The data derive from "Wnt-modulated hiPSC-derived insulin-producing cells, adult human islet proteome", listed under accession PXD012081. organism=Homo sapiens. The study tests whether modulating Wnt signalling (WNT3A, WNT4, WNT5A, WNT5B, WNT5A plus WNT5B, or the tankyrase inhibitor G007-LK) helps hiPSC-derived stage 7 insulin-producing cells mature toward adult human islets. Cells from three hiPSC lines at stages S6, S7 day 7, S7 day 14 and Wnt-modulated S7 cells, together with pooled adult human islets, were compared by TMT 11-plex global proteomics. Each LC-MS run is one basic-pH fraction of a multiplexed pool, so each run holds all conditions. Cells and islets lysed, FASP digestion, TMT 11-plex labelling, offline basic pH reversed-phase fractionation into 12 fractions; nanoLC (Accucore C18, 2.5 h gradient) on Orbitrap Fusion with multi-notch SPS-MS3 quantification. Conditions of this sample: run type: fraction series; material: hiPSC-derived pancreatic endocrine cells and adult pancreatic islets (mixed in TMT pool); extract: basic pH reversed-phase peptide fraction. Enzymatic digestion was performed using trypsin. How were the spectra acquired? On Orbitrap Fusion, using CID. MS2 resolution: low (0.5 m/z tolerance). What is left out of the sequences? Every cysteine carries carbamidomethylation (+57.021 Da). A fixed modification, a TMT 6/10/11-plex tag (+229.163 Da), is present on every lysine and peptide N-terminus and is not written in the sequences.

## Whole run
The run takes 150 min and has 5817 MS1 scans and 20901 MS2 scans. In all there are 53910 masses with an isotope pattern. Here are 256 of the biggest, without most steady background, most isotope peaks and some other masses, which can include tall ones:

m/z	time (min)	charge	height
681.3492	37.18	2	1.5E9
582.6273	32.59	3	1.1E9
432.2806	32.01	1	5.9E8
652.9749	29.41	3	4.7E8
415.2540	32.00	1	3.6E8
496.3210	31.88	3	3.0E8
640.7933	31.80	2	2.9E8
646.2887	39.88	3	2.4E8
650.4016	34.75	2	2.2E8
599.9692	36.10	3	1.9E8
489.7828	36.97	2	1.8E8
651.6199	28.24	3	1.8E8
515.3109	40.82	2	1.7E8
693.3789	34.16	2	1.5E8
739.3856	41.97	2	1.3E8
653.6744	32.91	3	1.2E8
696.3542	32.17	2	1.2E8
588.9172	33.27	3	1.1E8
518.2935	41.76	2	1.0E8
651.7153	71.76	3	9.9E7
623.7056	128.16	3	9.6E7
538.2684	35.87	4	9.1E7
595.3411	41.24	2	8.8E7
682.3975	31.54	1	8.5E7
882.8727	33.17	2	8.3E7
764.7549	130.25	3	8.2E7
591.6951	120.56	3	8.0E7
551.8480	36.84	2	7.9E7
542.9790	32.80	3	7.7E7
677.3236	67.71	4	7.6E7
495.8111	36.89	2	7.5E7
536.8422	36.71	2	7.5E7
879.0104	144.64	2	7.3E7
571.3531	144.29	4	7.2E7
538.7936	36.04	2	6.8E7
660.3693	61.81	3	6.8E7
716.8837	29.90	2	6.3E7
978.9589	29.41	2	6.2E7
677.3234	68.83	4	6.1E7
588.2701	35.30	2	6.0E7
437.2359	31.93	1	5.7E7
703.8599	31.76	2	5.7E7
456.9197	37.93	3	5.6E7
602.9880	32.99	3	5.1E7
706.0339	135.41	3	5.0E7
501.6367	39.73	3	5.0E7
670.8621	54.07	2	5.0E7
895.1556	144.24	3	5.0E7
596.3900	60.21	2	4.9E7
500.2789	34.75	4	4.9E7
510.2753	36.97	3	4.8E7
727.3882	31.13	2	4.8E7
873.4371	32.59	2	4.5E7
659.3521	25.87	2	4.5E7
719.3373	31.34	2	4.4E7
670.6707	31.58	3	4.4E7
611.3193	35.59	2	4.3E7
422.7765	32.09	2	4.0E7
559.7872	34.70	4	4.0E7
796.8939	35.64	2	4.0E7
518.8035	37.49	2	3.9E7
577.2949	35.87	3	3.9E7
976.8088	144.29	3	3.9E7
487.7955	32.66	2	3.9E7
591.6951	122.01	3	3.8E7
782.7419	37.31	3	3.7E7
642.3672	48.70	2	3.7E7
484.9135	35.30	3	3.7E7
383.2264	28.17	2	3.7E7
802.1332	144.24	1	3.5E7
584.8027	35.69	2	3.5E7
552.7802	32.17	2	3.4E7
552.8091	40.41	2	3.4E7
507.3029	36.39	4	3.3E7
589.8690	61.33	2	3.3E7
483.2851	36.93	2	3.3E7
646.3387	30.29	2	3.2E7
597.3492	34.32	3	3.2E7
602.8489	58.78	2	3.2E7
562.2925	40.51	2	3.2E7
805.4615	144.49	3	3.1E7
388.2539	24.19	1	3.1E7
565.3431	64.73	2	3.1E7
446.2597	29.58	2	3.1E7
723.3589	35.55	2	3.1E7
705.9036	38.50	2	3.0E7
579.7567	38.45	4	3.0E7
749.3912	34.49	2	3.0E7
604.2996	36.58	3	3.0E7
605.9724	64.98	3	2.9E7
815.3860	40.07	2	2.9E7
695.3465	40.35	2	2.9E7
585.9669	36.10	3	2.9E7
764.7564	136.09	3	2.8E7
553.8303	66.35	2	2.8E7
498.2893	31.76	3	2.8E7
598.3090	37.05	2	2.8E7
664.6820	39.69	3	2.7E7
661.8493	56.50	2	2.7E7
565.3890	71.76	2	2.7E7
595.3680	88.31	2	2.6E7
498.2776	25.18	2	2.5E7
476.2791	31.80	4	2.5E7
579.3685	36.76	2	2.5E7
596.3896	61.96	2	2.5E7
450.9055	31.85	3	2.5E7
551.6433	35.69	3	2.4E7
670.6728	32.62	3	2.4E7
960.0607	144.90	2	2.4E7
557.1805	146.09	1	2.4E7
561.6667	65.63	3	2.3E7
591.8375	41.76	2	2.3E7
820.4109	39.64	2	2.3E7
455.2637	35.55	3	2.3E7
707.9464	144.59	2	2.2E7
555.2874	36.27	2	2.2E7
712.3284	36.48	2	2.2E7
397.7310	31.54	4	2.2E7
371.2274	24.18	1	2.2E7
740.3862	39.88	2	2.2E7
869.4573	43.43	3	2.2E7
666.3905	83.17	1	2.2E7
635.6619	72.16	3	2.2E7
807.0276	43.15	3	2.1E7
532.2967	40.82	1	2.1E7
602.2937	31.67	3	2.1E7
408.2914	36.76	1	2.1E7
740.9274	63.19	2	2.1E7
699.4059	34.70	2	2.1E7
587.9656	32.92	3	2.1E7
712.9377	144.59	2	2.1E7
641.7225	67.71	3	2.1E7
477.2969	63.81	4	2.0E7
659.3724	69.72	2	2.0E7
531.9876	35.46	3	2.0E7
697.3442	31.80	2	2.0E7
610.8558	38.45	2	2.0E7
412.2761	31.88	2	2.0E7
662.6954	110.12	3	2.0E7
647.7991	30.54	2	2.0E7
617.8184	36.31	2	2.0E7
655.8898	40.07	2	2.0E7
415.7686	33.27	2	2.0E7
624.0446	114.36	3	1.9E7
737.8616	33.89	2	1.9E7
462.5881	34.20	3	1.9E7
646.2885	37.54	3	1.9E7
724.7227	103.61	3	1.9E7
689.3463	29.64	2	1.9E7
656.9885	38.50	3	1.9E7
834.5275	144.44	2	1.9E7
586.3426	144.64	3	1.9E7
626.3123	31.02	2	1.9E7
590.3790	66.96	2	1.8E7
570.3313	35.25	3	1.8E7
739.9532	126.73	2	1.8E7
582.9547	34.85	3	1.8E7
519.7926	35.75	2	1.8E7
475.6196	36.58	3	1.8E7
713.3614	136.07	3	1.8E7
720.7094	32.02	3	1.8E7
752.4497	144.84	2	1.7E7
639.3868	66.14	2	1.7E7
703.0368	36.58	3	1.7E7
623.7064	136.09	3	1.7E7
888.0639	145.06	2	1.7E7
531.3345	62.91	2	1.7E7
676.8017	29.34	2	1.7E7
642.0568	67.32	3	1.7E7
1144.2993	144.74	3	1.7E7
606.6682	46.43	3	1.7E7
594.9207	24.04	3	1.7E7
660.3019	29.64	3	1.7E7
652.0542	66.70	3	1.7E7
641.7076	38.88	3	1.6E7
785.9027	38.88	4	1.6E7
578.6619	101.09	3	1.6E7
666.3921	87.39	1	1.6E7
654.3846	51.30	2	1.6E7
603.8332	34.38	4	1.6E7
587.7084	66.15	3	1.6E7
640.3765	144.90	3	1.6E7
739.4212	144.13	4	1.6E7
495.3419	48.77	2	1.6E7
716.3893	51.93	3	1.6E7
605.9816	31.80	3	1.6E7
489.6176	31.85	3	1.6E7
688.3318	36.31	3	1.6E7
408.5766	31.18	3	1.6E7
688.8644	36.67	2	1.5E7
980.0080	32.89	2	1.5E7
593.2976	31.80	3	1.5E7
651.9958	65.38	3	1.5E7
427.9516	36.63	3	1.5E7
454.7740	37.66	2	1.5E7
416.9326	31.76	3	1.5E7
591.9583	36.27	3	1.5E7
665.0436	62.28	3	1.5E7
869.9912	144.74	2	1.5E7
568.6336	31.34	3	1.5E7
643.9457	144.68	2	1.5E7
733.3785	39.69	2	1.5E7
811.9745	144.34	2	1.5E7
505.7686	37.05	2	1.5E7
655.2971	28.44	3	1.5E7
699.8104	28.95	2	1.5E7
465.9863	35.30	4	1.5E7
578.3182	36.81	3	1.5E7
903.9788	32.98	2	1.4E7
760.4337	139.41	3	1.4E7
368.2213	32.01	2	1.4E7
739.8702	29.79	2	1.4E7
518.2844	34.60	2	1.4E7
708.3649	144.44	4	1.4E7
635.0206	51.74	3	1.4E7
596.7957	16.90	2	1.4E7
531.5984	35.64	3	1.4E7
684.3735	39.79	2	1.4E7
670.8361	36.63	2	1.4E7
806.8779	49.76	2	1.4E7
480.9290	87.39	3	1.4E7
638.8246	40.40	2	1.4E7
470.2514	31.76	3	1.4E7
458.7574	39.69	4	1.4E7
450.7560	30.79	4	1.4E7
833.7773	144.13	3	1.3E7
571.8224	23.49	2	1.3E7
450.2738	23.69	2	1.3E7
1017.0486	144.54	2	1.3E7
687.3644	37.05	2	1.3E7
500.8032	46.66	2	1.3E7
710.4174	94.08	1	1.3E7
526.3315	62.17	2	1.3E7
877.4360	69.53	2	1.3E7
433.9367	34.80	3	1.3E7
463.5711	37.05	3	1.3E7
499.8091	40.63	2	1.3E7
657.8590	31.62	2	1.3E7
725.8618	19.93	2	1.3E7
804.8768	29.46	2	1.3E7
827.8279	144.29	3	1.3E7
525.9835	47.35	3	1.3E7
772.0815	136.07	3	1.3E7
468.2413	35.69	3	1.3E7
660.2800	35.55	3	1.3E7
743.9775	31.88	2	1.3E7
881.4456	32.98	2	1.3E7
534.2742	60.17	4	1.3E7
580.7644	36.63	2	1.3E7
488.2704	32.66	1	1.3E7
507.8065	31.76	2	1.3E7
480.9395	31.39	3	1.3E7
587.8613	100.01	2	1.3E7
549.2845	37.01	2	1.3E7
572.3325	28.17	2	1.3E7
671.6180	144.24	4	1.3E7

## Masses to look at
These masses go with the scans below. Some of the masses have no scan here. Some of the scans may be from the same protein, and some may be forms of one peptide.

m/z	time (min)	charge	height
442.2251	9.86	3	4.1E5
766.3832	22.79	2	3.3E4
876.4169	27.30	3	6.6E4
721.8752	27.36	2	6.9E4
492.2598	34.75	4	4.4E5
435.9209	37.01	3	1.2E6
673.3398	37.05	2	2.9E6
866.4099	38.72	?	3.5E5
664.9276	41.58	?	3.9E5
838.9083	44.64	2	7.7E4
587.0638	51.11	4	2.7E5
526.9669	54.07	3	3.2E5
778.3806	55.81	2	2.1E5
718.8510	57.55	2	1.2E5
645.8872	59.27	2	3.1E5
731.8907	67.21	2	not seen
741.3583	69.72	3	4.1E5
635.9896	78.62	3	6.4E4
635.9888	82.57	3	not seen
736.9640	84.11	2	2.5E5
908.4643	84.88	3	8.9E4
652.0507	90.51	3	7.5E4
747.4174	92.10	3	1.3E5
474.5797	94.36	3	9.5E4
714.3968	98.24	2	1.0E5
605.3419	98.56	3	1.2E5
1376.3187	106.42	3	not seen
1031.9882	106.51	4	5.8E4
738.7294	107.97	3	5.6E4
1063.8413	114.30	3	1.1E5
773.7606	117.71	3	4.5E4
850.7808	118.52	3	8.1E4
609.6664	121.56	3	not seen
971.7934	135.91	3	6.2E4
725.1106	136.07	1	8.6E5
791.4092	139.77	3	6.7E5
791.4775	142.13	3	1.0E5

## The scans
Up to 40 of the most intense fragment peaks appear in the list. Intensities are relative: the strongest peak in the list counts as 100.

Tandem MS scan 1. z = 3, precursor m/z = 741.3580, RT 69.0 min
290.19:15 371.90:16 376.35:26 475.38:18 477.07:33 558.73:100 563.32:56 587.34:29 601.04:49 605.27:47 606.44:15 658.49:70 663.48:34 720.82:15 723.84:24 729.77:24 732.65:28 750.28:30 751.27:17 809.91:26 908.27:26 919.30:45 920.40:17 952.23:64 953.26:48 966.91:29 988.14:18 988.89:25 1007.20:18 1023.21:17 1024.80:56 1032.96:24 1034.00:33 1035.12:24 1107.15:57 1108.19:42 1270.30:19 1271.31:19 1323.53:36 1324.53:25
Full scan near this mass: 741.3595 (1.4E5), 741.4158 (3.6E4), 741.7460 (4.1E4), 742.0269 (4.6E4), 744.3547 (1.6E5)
Marked peaks: 290.19 is y2 +DR, 605.27 is y5 +SVE, 371.90 is y6++ +H, 952.23 is y8 +PI, 477.07 is y8++, 558.73 is y9++ +Y, 587.34 is b3 +DEL, 750.28 is b4 +Y, 1270.30 is b8, 966.91 is b14++, 1024.80 is b15++ +D, 606.44 is y5 M+1, 751.27 is b4 M+1, 953.26 is y8 M+1, 1271.31 is b8 M+1
Proposed peptide: DELYNQDYPIHSVEDR
Certainty: 0.99
Runners-up: none
Protein: Glycine amidinotransferase, mitochondrial (GATM, P50440)

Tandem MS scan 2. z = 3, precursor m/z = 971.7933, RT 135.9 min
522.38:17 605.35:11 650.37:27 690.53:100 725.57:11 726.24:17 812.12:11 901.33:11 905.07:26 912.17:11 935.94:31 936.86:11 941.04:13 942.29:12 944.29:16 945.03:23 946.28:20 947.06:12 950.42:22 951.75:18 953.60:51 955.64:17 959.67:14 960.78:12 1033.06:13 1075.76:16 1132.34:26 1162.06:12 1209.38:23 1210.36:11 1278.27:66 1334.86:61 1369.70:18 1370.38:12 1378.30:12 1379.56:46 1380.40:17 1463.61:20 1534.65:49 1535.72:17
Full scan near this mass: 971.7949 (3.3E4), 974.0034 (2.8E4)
Marked peaks: 522.38 is y4, 650.37 is y5 +Q, 1379.56 is y11, 690.53 is y11++, 726.24 is y12++ +A, 812.12 is y14++ +GD, 941.04 is y16++ +EE, 1463.61 is b12, 1534.65 is b13 +A, 945.03 is b16++ +PQE, 1075.76 is b18++ +DF, 1132.34 is b19++ +I, 1278.27 is b21++ +QY, 1334.86 is b22++ +I, 1370.38 is b23++ +A, 935.94 is b16-H2O++, 1380.40 is y11 M+1, 1535.72 is b13 M+1
Proposed peptide: AASESTEQEEGDAPQEDFIQYIAR
Certainty: 0.90
Runners-up: none
Protein: Voltage-dependent calcium channel beta subunit-associated regulatory protein (CBARP, Q8N350)

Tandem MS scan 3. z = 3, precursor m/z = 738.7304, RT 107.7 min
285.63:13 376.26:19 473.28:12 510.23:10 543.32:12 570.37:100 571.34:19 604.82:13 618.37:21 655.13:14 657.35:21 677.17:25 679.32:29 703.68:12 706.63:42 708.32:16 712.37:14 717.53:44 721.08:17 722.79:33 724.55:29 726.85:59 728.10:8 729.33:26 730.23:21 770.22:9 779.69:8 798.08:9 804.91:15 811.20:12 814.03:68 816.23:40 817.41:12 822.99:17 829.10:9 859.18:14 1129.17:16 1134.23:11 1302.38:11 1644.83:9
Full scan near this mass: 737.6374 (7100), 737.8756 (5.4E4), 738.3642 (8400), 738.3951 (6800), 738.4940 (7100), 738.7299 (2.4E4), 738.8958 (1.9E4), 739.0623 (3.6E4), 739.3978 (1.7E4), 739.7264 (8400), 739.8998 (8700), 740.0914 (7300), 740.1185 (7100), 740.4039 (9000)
Marked peaks: 376.26 is y1 +K, 473.28 is y2 +P, 570.37 is y3 +P, 285.63 is y3++, 657.35 is y4 +S, 543.32 is y8++, 729.33 is b5, 816.23 is b6 +S, 679.32 is b11++, 779.69 is b13++ +LS, 1644.83 is b14 +S, 822.99 is b14++, 604.82 is b10-H2O++, 726.85 is b12-H2O++, 814.03 is b14-H2O++, 571.34 is y3 M+1, 817.41 is b6 M+1
Proposed peptide: SPSDLSPESPMLSSPPK
Certainty: 0.90
Runners-up: none
Protein: Stathmin-3 (STMN3, Q9NZ72)

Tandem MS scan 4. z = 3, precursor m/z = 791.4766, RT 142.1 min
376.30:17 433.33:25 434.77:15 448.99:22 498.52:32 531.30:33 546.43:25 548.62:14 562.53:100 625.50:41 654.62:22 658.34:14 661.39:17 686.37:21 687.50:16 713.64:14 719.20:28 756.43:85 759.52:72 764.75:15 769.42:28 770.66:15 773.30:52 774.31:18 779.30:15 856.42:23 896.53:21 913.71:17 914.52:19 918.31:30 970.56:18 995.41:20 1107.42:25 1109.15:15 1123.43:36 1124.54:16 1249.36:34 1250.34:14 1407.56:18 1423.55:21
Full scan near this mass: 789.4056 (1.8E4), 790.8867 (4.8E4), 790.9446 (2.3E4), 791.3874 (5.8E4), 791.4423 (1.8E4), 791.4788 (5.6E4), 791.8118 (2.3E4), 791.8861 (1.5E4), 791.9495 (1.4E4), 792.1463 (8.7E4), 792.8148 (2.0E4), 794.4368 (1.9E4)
Marked peaks: 376.30 is y1 +K, 433.33 is y2 +G, 546.43 is y3 +L, 661.39 is y4 +D, 918.31 is y7 +GAE, 1249.36 is y10 +PSF, 625.50 is y10++, 686.37 is b2 +KV, 896.53 is b4 +PI, 448.99 is b4++, 995.41 is b5 +V, 498.52 is b5++, 1123.43 is b6 +Q, 562.53 is b6++, 654.62 is b8++ +PS, 756.43 is b10++ +FG, 856.42 is b12++ +AE, 914.52 is b13++ +D, 970.56 is b14++ +L, 773.30 is y5-NH3, 658.34 is a2, 774.31 is y5-NH3 M+1, 1124.54 is b6 M+1, 1250.34 is y10 M+1
Proposed peptide: KVPIVQPSFGAEDLGK
Certainty: 0.99
Runners-up: none
Protein: Dystonin (DST, Q03001)

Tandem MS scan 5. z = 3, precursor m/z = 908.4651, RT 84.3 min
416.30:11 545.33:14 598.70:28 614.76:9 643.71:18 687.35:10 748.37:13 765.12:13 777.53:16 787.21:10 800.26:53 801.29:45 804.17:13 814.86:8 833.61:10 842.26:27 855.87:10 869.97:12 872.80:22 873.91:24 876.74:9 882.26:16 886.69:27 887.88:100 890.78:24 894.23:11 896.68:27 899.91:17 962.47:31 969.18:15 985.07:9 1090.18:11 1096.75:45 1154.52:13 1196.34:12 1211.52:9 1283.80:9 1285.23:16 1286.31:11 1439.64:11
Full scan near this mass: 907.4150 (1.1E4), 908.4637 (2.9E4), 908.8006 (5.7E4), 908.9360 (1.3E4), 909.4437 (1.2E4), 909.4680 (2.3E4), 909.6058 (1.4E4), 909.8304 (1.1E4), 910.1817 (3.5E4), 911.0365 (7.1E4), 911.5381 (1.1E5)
Marked peaks: 416.30 is y3 +IQR, 545.33 is y4 +E, 787.21 is y6 +EL, 614.76 is y10++, 643.71 is y11++ +G, 765.12 is y13++ +QN(+0.98), 814.86 is y14++ +V, 962.47 is y17++ +PAQ, 687.35 is b4, 800.26 is b5 +L, 1096.75 is b8 +PAQ, 748.37 is b12++, 969.18 is b16++, 1090.18 is b18++ +EL, 1154.52 is b19++ +E, 1211.52 is y10-NH3 or b20++
Proposed peptide: QNSQLPAQVQN(+0.98)GPSQEELEIQR
Certainty: 0.85
Runners-up: none
Protein: Protein enabled homolog (ENAH, Q8N8S7)

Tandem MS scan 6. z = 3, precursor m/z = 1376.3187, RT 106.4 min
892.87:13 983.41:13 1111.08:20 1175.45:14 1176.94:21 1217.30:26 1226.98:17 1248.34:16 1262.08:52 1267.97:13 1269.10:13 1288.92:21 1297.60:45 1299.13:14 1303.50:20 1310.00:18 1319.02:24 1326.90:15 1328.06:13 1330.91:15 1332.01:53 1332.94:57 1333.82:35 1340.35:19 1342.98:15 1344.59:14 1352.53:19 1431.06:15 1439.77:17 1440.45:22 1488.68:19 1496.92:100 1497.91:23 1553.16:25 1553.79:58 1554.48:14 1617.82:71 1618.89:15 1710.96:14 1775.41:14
Marked peaks: nothing assigned
Proposed peptide: no peptide assigned

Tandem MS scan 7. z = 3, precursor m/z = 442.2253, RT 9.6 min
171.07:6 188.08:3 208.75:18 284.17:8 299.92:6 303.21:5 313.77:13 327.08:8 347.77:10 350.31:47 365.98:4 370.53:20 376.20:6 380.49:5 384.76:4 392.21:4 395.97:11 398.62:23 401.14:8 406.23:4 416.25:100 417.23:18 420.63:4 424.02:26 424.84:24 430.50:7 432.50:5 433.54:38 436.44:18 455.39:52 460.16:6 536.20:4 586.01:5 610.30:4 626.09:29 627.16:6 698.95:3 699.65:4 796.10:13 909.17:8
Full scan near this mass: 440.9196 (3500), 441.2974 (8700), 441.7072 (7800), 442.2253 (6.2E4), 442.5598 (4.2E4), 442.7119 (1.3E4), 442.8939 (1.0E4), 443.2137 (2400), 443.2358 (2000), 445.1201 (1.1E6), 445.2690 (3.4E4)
Marked peaks: nothing assigned
Proposed peptide: no confident match

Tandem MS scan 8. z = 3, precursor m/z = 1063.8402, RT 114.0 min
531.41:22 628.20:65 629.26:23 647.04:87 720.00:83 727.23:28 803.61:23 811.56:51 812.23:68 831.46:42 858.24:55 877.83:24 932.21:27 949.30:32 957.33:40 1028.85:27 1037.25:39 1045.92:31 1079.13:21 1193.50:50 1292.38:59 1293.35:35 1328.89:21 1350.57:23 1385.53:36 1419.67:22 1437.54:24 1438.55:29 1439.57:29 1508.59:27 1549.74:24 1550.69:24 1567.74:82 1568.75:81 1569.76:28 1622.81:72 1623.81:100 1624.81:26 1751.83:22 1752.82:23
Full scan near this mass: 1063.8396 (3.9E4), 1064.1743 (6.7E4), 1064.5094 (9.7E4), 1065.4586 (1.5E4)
Marked peaks: 628.20 is y5, 727.23 is y6 +V, 858.24 is y7 +M, 957.33 is y8 +V, 1438.55 is y12, 720.00 is y12++, 1622.81 is y14 +PS, 812.23 is y14++, 877.83 is y15++ +M, 949.30 is y17++ +GS, 1437.54 is y27++, 831.46 is b7, 932.21 is b8 +T, 1193.50 is b10 +FN, 1292.38 is b11 +V, 1567.74 is b14 +GSM, 1751.83 is b16 +PS, 1419.67 is b13-NH3, 1549.74 is b14-H2O, 1508.59 is y13-NH3 or b27++, 629.26 is y5 M+1, 1293.35 is b11 M+1, 1550.69 is b14-H2O M+1, 1568.75 is b14 M+1, 1752.82 is b16 M+1
Proposed peptide: SGSSGPETFNVGSMPSPQQQVMVGQMHR
Certainty: 0.99
Runners-up: none
Protein: Talin-2 (TLN2, Q9Y4G6)

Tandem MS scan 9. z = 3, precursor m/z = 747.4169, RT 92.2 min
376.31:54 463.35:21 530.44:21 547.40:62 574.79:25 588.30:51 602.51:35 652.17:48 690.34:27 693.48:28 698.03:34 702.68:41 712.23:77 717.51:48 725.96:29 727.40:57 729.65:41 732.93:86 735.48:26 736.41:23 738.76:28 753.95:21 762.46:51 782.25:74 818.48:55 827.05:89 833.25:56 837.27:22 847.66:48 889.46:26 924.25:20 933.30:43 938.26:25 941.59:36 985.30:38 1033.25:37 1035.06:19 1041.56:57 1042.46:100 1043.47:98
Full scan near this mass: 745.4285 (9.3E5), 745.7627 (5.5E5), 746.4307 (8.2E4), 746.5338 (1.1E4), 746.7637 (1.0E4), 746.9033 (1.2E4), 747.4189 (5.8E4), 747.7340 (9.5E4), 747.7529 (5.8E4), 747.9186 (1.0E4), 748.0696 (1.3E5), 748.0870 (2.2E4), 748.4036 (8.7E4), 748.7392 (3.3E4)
Marked peaks: 376.31 is y1 +K, 463.35 is y2 +S, 690.34 is y4 +NL, 698.03 is y8++, 762.46 is y9++ +E, 827.05 is y10++ +E, 941.59 is y12++ +ND, 588.30 is b3 +END, 717.51 is b4 +E, 602.51 is b6++ +EK, 652.17 is b7++ +V, 702.68 is b8++ +T, 833.25 is b10++ +FN, 889.46 is b11++ +L, 933.30 is b12++ +S, 693.48 is b8-H2O++, 924.25 is b12-H2O++, 753.95 is y9-NH3++ or y9-H2O++
Proposed peptide: ENDEEKVTFNLSK
Certainty: 0.99
Runners-up: none
Protein: DNA/RNA-binding protein KIN17 (KIN, O60870)

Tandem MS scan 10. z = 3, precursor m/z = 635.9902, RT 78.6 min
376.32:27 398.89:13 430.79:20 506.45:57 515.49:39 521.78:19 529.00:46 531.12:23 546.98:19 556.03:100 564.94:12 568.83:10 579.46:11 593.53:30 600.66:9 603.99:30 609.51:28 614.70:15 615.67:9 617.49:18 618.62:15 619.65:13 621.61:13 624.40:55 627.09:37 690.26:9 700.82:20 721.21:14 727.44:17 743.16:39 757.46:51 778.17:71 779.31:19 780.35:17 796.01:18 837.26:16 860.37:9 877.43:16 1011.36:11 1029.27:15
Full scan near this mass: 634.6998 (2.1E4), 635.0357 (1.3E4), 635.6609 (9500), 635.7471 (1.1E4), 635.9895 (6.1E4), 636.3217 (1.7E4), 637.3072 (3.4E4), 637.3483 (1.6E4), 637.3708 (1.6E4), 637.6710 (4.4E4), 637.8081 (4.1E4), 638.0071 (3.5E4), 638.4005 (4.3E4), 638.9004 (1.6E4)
Marked peaks: 721.21 is y6, 778.17 is y7 +G, 877.43 is y8 +V, 546.98 is y10++ +QS, 743.16 is b5, 1029.27 is b8 +AQS, 515.49 is b8++, 564.94 is b9++ +V, 593.53 is b10++ +G, 506.45 is b8-H2O++, 556.03 is b9-H2O++, 779.31 is y7 M+1
Proposed peptide: EILGTAQSVGCN(+0.98)VDGR
Certainty: 0.75
Runners-up: none
Protein: Large ribosomal subunit protein uL11 (RPL12, P30050), if the peptide is right

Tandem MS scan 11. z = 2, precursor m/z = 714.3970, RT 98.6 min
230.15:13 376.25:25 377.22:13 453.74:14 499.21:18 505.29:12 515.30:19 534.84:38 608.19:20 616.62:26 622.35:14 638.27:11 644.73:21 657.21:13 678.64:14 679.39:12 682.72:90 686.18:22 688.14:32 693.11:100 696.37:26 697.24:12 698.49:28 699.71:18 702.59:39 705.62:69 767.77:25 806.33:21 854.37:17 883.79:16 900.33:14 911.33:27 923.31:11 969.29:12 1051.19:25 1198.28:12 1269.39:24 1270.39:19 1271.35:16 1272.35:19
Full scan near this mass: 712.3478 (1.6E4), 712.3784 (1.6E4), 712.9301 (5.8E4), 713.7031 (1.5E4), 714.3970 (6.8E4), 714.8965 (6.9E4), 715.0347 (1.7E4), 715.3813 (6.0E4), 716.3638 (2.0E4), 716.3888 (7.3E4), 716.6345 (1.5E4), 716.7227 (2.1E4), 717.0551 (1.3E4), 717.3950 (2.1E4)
Marked peaks: 622.35 is y5, 1051.19 is y9, 693.11 is b4, 806.33 is b5 +I, 969.29 is b6 +Y, 705.62 is parent-H2O++
Proposed peptide: FSTQIYNLGR
Certainty: 0.90
Runners-up: none
Protein: Lysyl oxidase homolog 4 (LOXL4, Q96JB6)

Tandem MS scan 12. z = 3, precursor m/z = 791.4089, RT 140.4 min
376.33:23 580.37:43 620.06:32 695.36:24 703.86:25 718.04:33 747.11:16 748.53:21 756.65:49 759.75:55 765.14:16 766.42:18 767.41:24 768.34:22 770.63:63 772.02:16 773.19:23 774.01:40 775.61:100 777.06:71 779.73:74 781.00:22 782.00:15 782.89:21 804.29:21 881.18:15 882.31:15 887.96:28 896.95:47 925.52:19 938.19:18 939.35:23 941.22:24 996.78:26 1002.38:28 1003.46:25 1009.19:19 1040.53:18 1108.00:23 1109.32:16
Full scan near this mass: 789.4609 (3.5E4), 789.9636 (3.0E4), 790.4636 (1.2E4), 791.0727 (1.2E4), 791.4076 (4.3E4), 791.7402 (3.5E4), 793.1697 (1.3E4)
Marked peaks: 376.33 is y1 +K, 580.37 is y3 +GF, 695.36 is y4 +D, 766.42 is y5 +A, 620.06 is y15+++
Proposed peptide: IGNFLNYGSHTGDADGFK at M+1
Certainty: 0.80
Runners-up: none
Protein: Inverted formin-2 (INF2, Q27J81), if the peptide is right

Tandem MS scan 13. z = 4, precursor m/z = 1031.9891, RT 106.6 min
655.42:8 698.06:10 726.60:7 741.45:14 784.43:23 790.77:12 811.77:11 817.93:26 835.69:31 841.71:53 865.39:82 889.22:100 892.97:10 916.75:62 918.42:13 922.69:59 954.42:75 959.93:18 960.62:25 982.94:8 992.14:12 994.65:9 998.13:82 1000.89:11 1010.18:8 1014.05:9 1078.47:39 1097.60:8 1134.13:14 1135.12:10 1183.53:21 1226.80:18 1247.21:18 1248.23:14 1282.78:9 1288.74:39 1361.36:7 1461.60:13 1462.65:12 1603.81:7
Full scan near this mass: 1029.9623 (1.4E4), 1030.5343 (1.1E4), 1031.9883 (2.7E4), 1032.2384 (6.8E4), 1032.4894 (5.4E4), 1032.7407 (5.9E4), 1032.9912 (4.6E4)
Marked peaks: 892.97 is y8, 1134.13 is y10 +LQ, 1247.21 is y11 +L, 1461.60 is y13 +TL, 726.60 is b10++, 918.42 is b13++ +QQQ, 922.69 is b22+++, 959.93 is b23+++ +L, 1078.47 is b26+++ +LLQ, 817.93 is y7-H2O or b18+++, 1135.12 is y10 M+1, 1248.23 is y11 M+1, 1462.65 is y13 M+1
Proposed peptide: RAACEQLHQQQQQQQEETAAATLLLQGEEEGEED
Certainty: 0.99
Runners-up: none
Protein: Transcriptional activator protein Pur-alpha (PURA, Q00577)

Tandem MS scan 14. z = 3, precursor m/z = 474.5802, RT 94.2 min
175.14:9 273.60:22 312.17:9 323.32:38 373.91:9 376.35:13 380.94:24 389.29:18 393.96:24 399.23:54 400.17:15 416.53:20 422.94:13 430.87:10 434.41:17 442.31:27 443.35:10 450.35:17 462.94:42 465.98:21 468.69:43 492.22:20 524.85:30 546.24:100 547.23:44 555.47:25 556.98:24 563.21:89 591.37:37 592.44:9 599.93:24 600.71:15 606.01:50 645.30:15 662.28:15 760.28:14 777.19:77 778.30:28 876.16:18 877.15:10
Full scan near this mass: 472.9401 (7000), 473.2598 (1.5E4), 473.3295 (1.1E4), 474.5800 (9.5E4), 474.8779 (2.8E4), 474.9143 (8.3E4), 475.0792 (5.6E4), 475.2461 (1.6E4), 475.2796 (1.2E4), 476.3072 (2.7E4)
Marked peaks: 175.14 is y1 +R, 312.17 is y2 +H, 399.23 is y3 +S, 546.24 is y4 +F, 273.60 is y4++, 645.30 is y5 +V, 323.32 is y5++, 760.28 is y6 +D, 380.94 is y6++, 416.53 is y7++ +A, 465.98 is y8++ +V, 492.22 is b2 +MM, 591.37 is b3 +V, 662.28 is b4 +A, 777.19 is b5 +D, 389.29 is b5++, 563.21 is a3, 468.69 is parent-H2O+++, 400.17 is y3 M+1, 547.23 is y4 M+1, 592.44 is b3 M+1, 778.30 is b5 M+1
Proposed peptide: MMVADVFSHR
Certainty: 0.99
Runners-up: none
Protein: Ubiquitin carboxyl-terminal hydrolase 11 (USP11, P51784)

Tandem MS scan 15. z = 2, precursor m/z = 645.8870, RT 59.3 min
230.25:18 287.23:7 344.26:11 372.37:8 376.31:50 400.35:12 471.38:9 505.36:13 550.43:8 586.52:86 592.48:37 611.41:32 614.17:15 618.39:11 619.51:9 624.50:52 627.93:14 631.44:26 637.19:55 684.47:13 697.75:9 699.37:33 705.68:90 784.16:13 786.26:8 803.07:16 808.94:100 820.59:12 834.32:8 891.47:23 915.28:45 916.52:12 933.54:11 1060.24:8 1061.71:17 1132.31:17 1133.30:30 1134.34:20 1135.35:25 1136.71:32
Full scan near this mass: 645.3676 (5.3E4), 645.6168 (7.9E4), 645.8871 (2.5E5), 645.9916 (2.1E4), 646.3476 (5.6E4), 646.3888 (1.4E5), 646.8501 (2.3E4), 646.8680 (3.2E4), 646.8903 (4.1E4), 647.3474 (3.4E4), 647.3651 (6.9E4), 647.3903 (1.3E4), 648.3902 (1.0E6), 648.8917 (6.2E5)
Marked peaks: 376.31 is y1 +K, 505.36 is y2 +E, 618.39 is y3 +L, 705.68 is y4 +S, 820.59 is y5 +D, 891.47 is y6 +A, 287.23 is b1 +G, 400.35 is b2 +I, 471.38 is b3 +A, 586.52 is b4 +D, 786.26 is b6 +SL, 915.28 is b7 +E, 344.26 is y4-H2O++, 372.37 is a2, 637.19 is parent-H2O++
Proposed peptide: GIADSLEK
Certainty: 0.99
Runners-up: none
Protein: Nesprin-1 (SYNE1, Q8NF91)

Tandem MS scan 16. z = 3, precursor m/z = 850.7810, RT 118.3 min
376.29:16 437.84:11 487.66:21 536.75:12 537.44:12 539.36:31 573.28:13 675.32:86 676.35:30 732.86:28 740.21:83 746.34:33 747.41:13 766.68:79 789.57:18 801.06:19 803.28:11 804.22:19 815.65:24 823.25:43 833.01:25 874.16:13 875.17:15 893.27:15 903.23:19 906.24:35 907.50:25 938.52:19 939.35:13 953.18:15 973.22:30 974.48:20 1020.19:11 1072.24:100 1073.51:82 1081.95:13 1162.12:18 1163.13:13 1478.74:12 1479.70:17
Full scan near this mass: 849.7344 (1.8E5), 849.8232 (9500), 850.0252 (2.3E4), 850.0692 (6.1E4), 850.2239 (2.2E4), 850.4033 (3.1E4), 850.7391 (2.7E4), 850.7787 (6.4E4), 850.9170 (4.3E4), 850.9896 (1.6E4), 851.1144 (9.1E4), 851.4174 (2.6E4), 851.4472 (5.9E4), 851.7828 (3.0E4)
Marked peaks: 376.29 is y1 +K, 675.32 is y4 +PDS, 746.34 is y5 +A, 906.24 is y6 +C, 1478.74 is y11, 740.21 is y11++, 789.57 is y12++ +V, 803.28 is b6, 437.84 is b7++ +A, 973.22 is b8 +V, 1072.24 is b9 +V, 536.75 is b9++, 766.68 is b13++, 823.25 is b14++ +I, 903.23 is b15++ +C, 938.52 is b16++ +A, 874.16 is b7 or y14++, 676.35 is y4 M+1, 747.41 is y5 M+1
Proposed peptide: VSDNSAAVVPAQYICAPDSK
Certainty: 0.99
Runners-up: none
Protein: Protein GREB1 (GREB1, Q4ZG55)

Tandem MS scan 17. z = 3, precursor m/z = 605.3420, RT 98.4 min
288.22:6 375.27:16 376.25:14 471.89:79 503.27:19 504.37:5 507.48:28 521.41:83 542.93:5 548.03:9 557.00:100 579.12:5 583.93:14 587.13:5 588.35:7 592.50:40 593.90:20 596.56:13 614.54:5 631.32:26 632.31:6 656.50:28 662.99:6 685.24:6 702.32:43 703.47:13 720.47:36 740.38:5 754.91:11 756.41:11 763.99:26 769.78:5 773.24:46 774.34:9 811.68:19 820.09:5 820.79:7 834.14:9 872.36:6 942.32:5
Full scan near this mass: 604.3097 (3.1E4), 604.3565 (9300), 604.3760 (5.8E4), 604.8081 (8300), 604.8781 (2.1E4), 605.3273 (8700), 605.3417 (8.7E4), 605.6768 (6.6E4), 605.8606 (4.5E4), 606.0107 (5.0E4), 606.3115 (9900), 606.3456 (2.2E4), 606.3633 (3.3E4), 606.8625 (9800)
Marked peaks: 288.22 is y2 +LR, 375.27 is y3 +S, 503.27 is y4 +Q, 631.32 is y5 +Q, 702.32 is y6 +A, 773.24 is y7 +A, 872.36 is y8 +V, 740.38 is b4, 471.89 is b6++ +SD, 521.41 is b7++ +V, 557.00 is b8++ +A, 592.50 is b9++ +A, 656.50 is b10++ +Q, 720.47 is b11++ +Q, 763.99 is b12++ +S, 685.24 is y6-NH3, 756.41 is y7-NH3, 548.03 is b8-H2O++, 754.91 is b12-H2O++, 504.37 is y4 M+1, 632.31 is y5 M+1, 703.47 is y6 M+1, 774.34 is y7 M+1
Proposed peptide: HLLFSDVAAQQSLR
Certainty: 0.99
Runners-up: none
Protein: Leucine-rich repeat-containing protein 41 (LRRC41, Q15345)

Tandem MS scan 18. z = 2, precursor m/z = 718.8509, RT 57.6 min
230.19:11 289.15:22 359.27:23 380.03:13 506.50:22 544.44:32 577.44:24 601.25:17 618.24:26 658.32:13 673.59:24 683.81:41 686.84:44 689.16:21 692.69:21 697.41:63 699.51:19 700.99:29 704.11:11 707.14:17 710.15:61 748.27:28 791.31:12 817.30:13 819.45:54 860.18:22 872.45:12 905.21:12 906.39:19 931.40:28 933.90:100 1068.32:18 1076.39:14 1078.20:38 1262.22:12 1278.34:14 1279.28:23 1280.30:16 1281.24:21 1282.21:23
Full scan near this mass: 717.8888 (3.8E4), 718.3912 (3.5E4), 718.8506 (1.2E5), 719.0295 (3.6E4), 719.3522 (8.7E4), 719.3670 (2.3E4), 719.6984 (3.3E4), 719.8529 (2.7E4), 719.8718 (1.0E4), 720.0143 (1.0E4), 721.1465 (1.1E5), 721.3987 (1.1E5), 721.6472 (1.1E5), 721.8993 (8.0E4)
Marked peaks: 618.24 is y4, 689.16 is y5 +A, 860.18 is y7 +GN, 931.40 is y8 +A, 1078.20 is y9 +F, 359.27 is b1 +E, 577.44 is b3 +FA, 748.27 is b5 +GN, 819.45 is b6 +A, 1076.39 is b8 +PC, 601.25 is y4-NH3, 710.15 is parent-H2O++
Proposed peptide: EFAGNAPCWR
Certainty: 0.99
Runners-up: none
Protein: von Willebrand factor A domain-containing protein 2 (VWA2, Q5GFL6)

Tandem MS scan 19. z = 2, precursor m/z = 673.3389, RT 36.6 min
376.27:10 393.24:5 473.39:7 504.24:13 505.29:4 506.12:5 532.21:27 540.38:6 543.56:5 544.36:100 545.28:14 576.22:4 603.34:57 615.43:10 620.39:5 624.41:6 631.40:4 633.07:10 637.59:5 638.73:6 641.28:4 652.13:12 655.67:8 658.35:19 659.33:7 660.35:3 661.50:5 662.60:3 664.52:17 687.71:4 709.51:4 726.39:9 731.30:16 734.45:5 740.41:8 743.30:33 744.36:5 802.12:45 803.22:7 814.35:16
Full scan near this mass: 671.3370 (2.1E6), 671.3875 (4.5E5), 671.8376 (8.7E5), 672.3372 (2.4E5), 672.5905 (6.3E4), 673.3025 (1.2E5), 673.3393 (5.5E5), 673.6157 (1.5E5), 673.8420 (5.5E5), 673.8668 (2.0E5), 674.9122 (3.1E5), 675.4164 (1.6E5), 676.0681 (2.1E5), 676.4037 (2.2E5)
Marked peaks: nothing assigned
Proposed peptide: unknown

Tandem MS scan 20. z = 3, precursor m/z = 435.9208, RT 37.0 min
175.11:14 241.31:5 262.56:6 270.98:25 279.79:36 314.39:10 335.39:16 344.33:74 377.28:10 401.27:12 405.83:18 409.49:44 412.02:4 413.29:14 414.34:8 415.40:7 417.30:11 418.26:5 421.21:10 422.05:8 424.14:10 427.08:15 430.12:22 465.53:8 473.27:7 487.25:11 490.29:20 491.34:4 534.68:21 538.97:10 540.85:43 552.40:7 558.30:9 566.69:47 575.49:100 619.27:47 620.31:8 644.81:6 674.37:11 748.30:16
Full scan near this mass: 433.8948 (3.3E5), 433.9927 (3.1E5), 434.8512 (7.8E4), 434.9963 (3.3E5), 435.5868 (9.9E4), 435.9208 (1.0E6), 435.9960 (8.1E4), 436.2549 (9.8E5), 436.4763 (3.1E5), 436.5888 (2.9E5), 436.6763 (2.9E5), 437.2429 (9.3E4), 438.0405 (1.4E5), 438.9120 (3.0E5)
Marked peaks: 175.11 is y1 +R, 558.30 is y4 +QVR, 279.79 is y4++, 344.33 is y5++ +E, 465.53 is y7++ +IE, 377.28 is b1 +F, 490.29 is b2 +I, 619.27 is b3 +E, 748.30 is b4 +E, 566.69 is b7++ +QVR, 413.29 is y3-NH3, 491.34 is b2 M+1, 620.31 is b3 M+1
Proposed peptide: FIEEQVRR
Certainty: 0.99
Runners-up: none
Protein: DNA/RNA-binding protein KIN17 (KIN, O60870)

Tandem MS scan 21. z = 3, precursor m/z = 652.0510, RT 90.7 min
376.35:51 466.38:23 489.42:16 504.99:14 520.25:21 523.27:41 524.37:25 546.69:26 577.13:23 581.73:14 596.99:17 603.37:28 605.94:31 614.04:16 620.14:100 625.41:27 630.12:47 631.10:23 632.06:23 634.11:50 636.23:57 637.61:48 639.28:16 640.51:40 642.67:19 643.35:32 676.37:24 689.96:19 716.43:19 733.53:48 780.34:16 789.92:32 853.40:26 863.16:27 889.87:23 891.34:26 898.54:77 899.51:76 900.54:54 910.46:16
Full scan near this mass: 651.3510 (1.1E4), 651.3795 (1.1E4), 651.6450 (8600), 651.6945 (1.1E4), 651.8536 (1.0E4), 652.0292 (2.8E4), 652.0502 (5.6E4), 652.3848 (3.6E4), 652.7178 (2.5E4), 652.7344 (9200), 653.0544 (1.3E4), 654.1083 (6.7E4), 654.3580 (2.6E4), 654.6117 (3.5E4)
Marked peaks: 376.35 is y1 +K, 489.42 is y2 +L, 603.37 is y3 +N, 716.43 is y4 +L, 577.13 is y7++ +ECF, 466.38 is b4++, 620.14 is b6++ +CF, 676.37 is b7++ +L, 733.53 is b8++ +N, 789.92 is b9++ +L, 546.69 is b5++ or y9+++
Proposed peptide: SKQECFLNLK
Certainty: 0.99
Runners-up: none
Protein: Intermembrane lipid transfer protein VPS13D (VPS13D, Q5THJ4)

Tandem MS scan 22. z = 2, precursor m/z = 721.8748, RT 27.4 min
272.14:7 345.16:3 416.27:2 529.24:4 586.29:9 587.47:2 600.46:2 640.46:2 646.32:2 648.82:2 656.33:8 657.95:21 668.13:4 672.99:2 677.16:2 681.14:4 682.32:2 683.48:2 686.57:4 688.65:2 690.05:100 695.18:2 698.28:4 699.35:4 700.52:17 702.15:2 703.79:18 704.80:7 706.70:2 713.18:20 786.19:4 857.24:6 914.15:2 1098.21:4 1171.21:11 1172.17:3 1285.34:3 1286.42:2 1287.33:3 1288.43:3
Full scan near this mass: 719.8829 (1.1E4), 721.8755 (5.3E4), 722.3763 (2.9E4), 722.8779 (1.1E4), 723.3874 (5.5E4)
Marked peaks: 272.14 is y2 +PR, 586.29 is y5 +GQE, 786.19 is y7 +AE, 345.16 is b1 +D, 416.27 is b2 +A, 857.24 is b6, 1171.21 is b9 +GQE, 698.28 is y6-NH3, 700.52 is a5, 587.47 is y5 M+1, 1172.17 is b9 M+1
Proposed peptide: DALQAEGQEPR
Certainty: 0.99
Runners-up: none
Protein: Phospholipid-transporting ATPase ABCA3 (ABCA3, Q99758)

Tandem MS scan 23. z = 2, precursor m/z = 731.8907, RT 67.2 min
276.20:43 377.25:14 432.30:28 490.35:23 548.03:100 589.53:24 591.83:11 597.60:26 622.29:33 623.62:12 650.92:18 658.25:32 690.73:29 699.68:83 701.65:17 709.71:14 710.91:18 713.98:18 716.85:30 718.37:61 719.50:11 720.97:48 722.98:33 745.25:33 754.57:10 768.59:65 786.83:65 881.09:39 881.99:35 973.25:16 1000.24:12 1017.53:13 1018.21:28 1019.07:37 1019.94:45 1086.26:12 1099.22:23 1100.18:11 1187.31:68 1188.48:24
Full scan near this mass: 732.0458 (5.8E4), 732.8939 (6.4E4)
Marked peaks: 276.20 is y2 +TR, 745.25 is y6, 973.25 is y8 +VE, 377.25 is b1 +F, 490.35 is b2 +L, 589.53 is b3 +V, 718.37 is b4 +E, 722.98 is parent-H2O++, 719.50 is b4 M+1
Proposed peptide: FLVEPQEDTR
Certainty: 0.99
Runners-up: none
Protein: Ubiquitin carboxyl-terminal hydrolase 11 (USP11, P51784)

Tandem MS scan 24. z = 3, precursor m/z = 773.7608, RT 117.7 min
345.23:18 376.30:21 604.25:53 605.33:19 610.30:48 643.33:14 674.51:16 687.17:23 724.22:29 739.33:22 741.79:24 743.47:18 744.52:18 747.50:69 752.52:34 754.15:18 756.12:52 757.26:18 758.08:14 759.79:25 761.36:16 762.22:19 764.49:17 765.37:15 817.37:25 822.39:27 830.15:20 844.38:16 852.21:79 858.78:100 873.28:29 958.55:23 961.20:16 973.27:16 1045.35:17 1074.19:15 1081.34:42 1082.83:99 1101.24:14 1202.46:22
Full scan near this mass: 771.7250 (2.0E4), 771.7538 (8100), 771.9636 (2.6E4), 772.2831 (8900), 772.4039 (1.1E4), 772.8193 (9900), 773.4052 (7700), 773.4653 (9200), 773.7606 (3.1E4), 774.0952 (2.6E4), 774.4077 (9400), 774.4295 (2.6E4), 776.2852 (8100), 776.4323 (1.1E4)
Marked peaks: 604.25 is y6, 961.20 is y7 +K, 610.30 is y10++ +ASV, 674.51 is y11++ +E, 724.22 is y12++ +V, 817.37 is y14++ +SV, 958.55 is y16++ +PW, 687.17 is b4, 873.28 is b6 +SV, 858.78 is b12++, 764.49 is y13-H2O++, 756.12 is b5-H2O, 605.33 is y6 M+1, 757.26 is b5-H2O M+1
Proposed peptide: SSPWSVVEASVKPGSSTR
Certainty: 0.90
Runners-up: none
Protein: AP-4 complex accessory subunit RUSC1 (RUSC1, Q9BVN2)

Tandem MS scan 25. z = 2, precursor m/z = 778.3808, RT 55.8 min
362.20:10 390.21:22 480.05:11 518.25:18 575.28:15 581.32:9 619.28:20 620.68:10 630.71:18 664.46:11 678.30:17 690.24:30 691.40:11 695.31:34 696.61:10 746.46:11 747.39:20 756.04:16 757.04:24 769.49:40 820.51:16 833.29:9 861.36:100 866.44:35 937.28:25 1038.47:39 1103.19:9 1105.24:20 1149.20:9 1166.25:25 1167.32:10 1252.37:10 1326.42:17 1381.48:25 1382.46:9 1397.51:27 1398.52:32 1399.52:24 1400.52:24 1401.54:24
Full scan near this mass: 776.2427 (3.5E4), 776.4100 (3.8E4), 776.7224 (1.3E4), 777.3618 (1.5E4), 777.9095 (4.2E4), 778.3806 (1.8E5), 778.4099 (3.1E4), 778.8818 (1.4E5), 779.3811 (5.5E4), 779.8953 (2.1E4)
Marked peaks: 695.31 is y5, 866.44 is y7 +GN, 937.28 is y8 +A, 1038.47 is y9 +T, 390.21 is b1 +C, 518.25 is b2 +Q, 619.28 is b3 +T, 690.24 is b4 +A, 747.39 is b5 +G, 861.36 is b6 +N, 1252.37 is b9 +PFF, 1381.48 is b10 +E, 581.32 is y4-NH3, 678.30 is y5-NH3, 362.20 is a1, 769.49 is parent-H2O++, 691.40 is b4 M+1, 1382.46 is b10 M+1
Proposed peptide: CQTAGNPFFER
Certainty: 0.99
Runners-up: none
Protein: Dolichol kinase (DOLK, Q9UPQ8)

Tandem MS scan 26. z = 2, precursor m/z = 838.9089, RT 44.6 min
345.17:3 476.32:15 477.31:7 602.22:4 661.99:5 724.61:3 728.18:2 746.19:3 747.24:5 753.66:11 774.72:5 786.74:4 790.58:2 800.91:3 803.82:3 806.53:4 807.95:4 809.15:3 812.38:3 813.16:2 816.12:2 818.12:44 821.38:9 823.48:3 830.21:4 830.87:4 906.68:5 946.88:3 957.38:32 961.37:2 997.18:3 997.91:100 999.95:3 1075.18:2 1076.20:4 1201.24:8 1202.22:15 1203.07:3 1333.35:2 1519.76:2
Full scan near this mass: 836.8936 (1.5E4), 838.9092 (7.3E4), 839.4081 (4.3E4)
Marked peaks: 476.32 is y4, 345.17 is b1 +D, 602.22 is b3 +QE, 746.19 is b5 +GS, 1201.24 is b10, 728.18 is b5-H2O
Proposed peptide: DQEGSVGPSDFGPR
Certainty: 0.90
Runners-up: none
Protein: Carbohydrate-responsive element-binding protein (MLXIPL, Q9NP71)

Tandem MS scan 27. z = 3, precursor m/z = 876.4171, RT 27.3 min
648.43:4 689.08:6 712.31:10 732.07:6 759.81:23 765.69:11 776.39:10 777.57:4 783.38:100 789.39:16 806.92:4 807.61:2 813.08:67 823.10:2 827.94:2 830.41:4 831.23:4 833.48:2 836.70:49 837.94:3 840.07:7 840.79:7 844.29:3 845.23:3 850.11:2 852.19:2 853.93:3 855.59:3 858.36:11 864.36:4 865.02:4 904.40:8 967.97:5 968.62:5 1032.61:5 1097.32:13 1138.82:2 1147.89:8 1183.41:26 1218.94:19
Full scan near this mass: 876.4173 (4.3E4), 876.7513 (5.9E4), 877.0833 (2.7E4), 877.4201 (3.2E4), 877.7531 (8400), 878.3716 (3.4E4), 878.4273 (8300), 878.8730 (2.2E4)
Marked peaks: 789.39 is b5, 648.43 is b9++, 712.31 is b10++ +Q, 776.39 is b11++ +Q, 904.40 is b13++ +QQ, 968.62 is b14++ +Q, 1097.32 is b16++ +EE, 1147.89 is b17++ +T, 1183.41 is b18++ +A, 1218.94 is b19++ +A
Proposed peptide: AACEQLHQQQQQQQEETAAAT
Certainty: 0.99
Runners-up: none
Protein: Transcriptional activator protein Pur-alpha (PURA, Q00577)

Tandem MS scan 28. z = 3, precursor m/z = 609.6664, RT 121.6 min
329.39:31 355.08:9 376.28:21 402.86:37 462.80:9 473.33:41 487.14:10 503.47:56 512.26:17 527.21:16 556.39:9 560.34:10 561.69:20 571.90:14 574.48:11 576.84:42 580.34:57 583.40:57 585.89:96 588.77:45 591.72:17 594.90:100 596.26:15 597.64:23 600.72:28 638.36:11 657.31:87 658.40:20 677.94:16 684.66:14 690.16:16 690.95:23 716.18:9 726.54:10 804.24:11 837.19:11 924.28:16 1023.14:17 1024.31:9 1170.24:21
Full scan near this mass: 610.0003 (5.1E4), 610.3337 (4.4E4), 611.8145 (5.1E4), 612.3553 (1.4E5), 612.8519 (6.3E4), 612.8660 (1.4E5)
Marked peaks: 376.28 is y1 +K, 473.33 is y2 +P, 657.31 is y4 +PS, 329.39 is y4++, 804.24 is y5 +M(+15.99), 402.86 is y5++, 690.16 is b4, 837.19 is b5 +F, 924.28 is b6 +S, 462.80 is b6++, 512.26 is b7++ +V, 1170.24 is b8 +M(+15.99), 585.89 is b8++, 677.94 is b10++ +PS, 726.54 is b11++ +P, 576.84 is b8-H2O++, 560.34 is y3 or y8-H2O++, 658.40 is y4 M+1
Proposed peptide: IMN(+0.98)TFSVM(+15.99)PSPK
Certainty: 0.90
Runners-up: none
Protein: Tubulin beta-2A chain (TUBB2A, Q13885) (or a close relative)

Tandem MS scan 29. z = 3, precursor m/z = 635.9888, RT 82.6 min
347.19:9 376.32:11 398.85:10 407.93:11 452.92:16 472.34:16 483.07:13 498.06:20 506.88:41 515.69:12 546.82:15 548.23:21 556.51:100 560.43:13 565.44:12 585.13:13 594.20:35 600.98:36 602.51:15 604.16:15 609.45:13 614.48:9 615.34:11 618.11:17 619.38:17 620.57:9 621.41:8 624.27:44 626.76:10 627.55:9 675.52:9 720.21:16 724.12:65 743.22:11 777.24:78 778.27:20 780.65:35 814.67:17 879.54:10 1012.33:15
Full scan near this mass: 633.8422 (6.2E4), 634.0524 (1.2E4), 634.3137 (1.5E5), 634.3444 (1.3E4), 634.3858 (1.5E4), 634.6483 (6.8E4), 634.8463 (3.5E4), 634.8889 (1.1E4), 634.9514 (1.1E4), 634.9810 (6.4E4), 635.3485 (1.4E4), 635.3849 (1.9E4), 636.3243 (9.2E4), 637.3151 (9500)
Marked peaks: 347.19 is y3 +DGR, 560.43 is y5 +NV, 720.21 is y6 +C, 777.24 is y7 +G, 546.82 is y10++ +Q(+0.98)SV, 472.34 is b2 +EI, 814.67 is b6, 515.69 is b8++ +Q(+0.98)S, 565.44 is b9++ +V, 594.20 is b10++ +G, 780.65 is b13++ +CNV, 506.88 is b8-H2O++, 556.51 is b9-H2O++, 778.27 is y7 M+1
Proposed peptide: EILGTAQ(+0.98)SVGCNVDGR
Certainty: 0.95
Runners-up: none
Protein: Large ribosomal subunit protein uL11 (RPL12, P30050)

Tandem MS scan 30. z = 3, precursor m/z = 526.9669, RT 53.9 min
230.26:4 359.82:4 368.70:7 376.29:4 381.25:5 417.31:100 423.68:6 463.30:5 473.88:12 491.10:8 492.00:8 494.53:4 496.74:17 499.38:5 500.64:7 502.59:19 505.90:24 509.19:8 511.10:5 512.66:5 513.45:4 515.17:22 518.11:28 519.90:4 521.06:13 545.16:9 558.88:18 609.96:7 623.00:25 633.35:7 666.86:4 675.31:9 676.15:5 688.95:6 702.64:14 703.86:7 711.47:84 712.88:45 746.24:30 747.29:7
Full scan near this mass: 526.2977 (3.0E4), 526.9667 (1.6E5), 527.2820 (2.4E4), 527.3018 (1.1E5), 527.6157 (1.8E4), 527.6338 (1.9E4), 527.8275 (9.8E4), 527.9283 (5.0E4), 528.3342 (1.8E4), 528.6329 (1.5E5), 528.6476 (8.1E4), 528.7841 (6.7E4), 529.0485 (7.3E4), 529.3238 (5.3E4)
Marked peaks: 463.30 is y3 +QCR, 633.35 is y5 +GI, 746.24 is y6 +L, 609.96 is y8++ +KD, 359.82 is b2++ +MK, 417.31 is b3++ +D, 473.88 is b4++ +L, 502.59 is b5++ +G, 558.88 is b6++ +I, 623.00 is b7++ +Q, 521.06 is parent-H2O+++, 747.29 is y6 M+1
Proposed peptide: MKDLGIQCR
Certainty: 0.99
Runners-up: none
Protein: Elongator complex protein 3 (ELP3, Q9H9T3)

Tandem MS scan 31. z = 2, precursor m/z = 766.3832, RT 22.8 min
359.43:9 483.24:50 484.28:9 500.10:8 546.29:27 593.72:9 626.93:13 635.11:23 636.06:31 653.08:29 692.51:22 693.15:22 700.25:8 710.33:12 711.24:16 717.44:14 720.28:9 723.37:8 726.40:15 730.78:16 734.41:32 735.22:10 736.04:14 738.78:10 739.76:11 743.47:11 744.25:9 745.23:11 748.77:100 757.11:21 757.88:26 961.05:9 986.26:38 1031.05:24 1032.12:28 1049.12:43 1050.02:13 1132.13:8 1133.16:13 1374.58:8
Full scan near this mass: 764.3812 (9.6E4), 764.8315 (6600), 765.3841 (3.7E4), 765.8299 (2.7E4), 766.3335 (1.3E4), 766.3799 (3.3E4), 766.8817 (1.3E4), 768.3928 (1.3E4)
Marked peaks: 483.24 is y5, 986.26 is y10, 546.29 is b4, 720.28 is b6 +SS, 1049.12 is b9 +LSE, 757.11 is parent-H2O++, 484.28 is y5 M+1, 1050.02 is b9 M+1
Proposed peptide: GGSDSSLSEPGPGR
Certainty: 0.60
Runners-up: none
Protein: Nesprin-1 (SYNE1, Q8NF91), if the peptide is right

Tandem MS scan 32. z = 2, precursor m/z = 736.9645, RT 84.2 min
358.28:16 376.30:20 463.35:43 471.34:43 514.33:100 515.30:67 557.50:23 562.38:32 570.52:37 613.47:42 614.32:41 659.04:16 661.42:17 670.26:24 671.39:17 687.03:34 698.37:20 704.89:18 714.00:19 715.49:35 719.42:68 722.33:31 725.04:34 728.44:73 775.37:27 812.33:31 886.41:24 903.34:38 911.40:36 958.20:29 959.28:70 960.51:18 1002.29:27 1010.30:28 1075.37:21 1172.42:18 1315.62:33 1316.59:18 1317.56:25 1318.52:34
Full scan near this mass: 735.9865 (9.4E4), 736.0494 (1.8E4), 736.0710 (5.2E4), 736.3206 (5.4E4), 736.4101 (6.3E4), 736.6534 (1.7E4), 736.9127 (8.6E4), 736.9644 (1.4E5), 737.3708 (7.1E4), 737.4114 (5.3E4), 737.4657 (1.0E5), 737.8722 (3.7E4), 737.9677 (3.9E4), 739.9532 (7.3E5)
Marked peaks: 376.30 is y1 +K, 463.35 is y2 +S, 562.38 is y3 +V, 661.42 is y4 +V, 775.37 is y5 +N, 903.34 is y6 +Q, 1002.29 is y7 +V, 1172.42 is y9 +GL, 471.34 is b3 +AGL, 698.37 is b5 +VQ, 812.33 is b6 +N, 911.40 is b7 +V, 1010.30 is b8 +V, 886.41 is y6-NH3, 670.26 is a5, 358.28 is b2 or y1-H2O
Proposed peptide: AGLVQNVVSK
Certainty: 0.99
Runners-up: none
Protein: Solute carrier family 22 member 23 (SLC22A23, A1A5C7)

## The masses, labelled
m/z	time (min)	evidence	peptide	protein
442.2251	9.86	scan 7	unassigned	-
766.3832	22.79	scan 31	GGSDSSLSEPGPGR (uncertain)	SYNE1, if the peptide is right
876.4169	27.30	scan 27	AACEQLHQQQQQQQEETAAAT	PURA
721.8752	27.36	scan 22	DALQAEGQEPR	ABCA3
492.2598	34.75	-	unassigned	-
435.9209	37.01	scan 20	FIEEQVRR	KIN
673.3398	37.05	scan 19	unassigned	-
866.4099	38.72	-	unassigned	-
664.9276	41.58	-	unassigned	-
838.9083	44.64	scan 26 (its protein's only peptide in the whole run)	DQEGSVGPSDFGPR	MLXIPL (rests on one peptide)
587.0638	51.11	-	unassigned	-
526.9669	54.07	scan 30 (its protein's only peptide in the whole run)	MKDLGIQCR	ELP3 (rests on one peptide)
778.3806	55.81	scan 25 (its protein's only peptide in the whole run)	CQTAGNPFFER	DOLK (rests on one peptide)
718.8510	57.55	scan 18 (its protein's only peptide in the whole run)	EFAGNAPCWR	VWA2 (rests on one peptide)
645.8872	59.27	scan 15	GIADSLEK	SYNE1
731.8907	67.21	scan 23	FLVEPQEDTR	USP11
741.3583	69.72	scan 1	DELYNQDYPIHSVEDR	GATM
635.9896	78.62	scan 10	EILGTAQSVGCN(+0.98)VDGR (uncertain)	RPL12, if the peptide is right
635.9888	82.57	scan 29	EILGTAQ(+0.98)SVGCNVDGR	RPL12
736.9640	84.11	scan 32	AGLVQNVVSK	SLC22A23
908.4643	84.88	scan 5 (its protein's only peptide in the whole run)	QNSQLPAQVQN(+0.98)GPSQEELEIQR	ENAH (rests on one peptide)
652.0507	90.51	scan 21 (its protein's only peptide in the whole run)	SKQECFLNLK	VPS13D (rests on one peptide)
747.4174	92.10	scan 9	ENDEEKVTFNLSK	KIN
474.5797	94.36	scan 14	MMVADVFSHR	USP11
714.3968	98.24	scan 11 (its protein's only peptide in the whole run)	FSTQIYNLGR	LOXL4 (rests on one peptide)
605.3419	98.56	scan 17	HLLFSDVAAQQSLR	LRRC41
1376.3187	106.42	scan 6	unassigned	-
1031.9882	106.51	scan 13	RAACEQLHQQQQQQQEETAAATLLLQGEEEGEED	PURA
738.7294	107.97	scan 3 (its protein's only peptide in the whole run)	SPSDLSPESPMLSSPPK	STMN3 (rests on one peptide)
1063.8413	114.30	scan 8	SGSSGPETFNVGSMPSPQQQVMVGQMHR	TLN2
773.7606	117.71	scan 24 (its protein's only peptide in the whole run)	SSPWSVVEASVKPGSSTR	RUSC1 (rests on one peptide)
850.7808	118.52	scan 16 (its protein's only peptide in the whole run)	VSDNSAAVVPAQYICAPDSK	GREB1 (rests on one peptide)
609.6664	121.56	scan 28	IMN(+0.98)TFSVM(+15.99)PSPK	TUBB2A (or a close relative)
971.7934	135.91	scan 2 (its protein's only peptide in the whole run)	AASESTEQEEGDAPQEDFIQYIAR	CBARP (rests on one peptide)
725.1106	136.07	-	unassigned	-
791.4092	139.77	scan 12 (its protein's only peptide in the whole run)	IGNFLNYGSHTGDADGFK at M+1 (uncertain)	INF2, if the peptide is right (rests on one peptide)
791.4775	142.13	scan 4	KVPIVQPSFGAEDLGK	DST

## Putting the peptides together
- Scans 9 and 20: 2 peptides of DNA/RNA-binding protein KIN17 (KIN, O60870). These scans cover residues 172-179 and 197-209 of its 393 residues.
- Scans 13 and 27: 2 peptides of Transcriptional activator protein Pur-alpha (PURA, Q00577). These scans cover residues 289-322 of its 322 residues.
- Scans 14 and 23: 2 peptides of Ubiquitin carboxyl-terminal hydrolase 11 (USP11, P51784). These scans cover residues 232-241 and 540-549 of its 963 residues.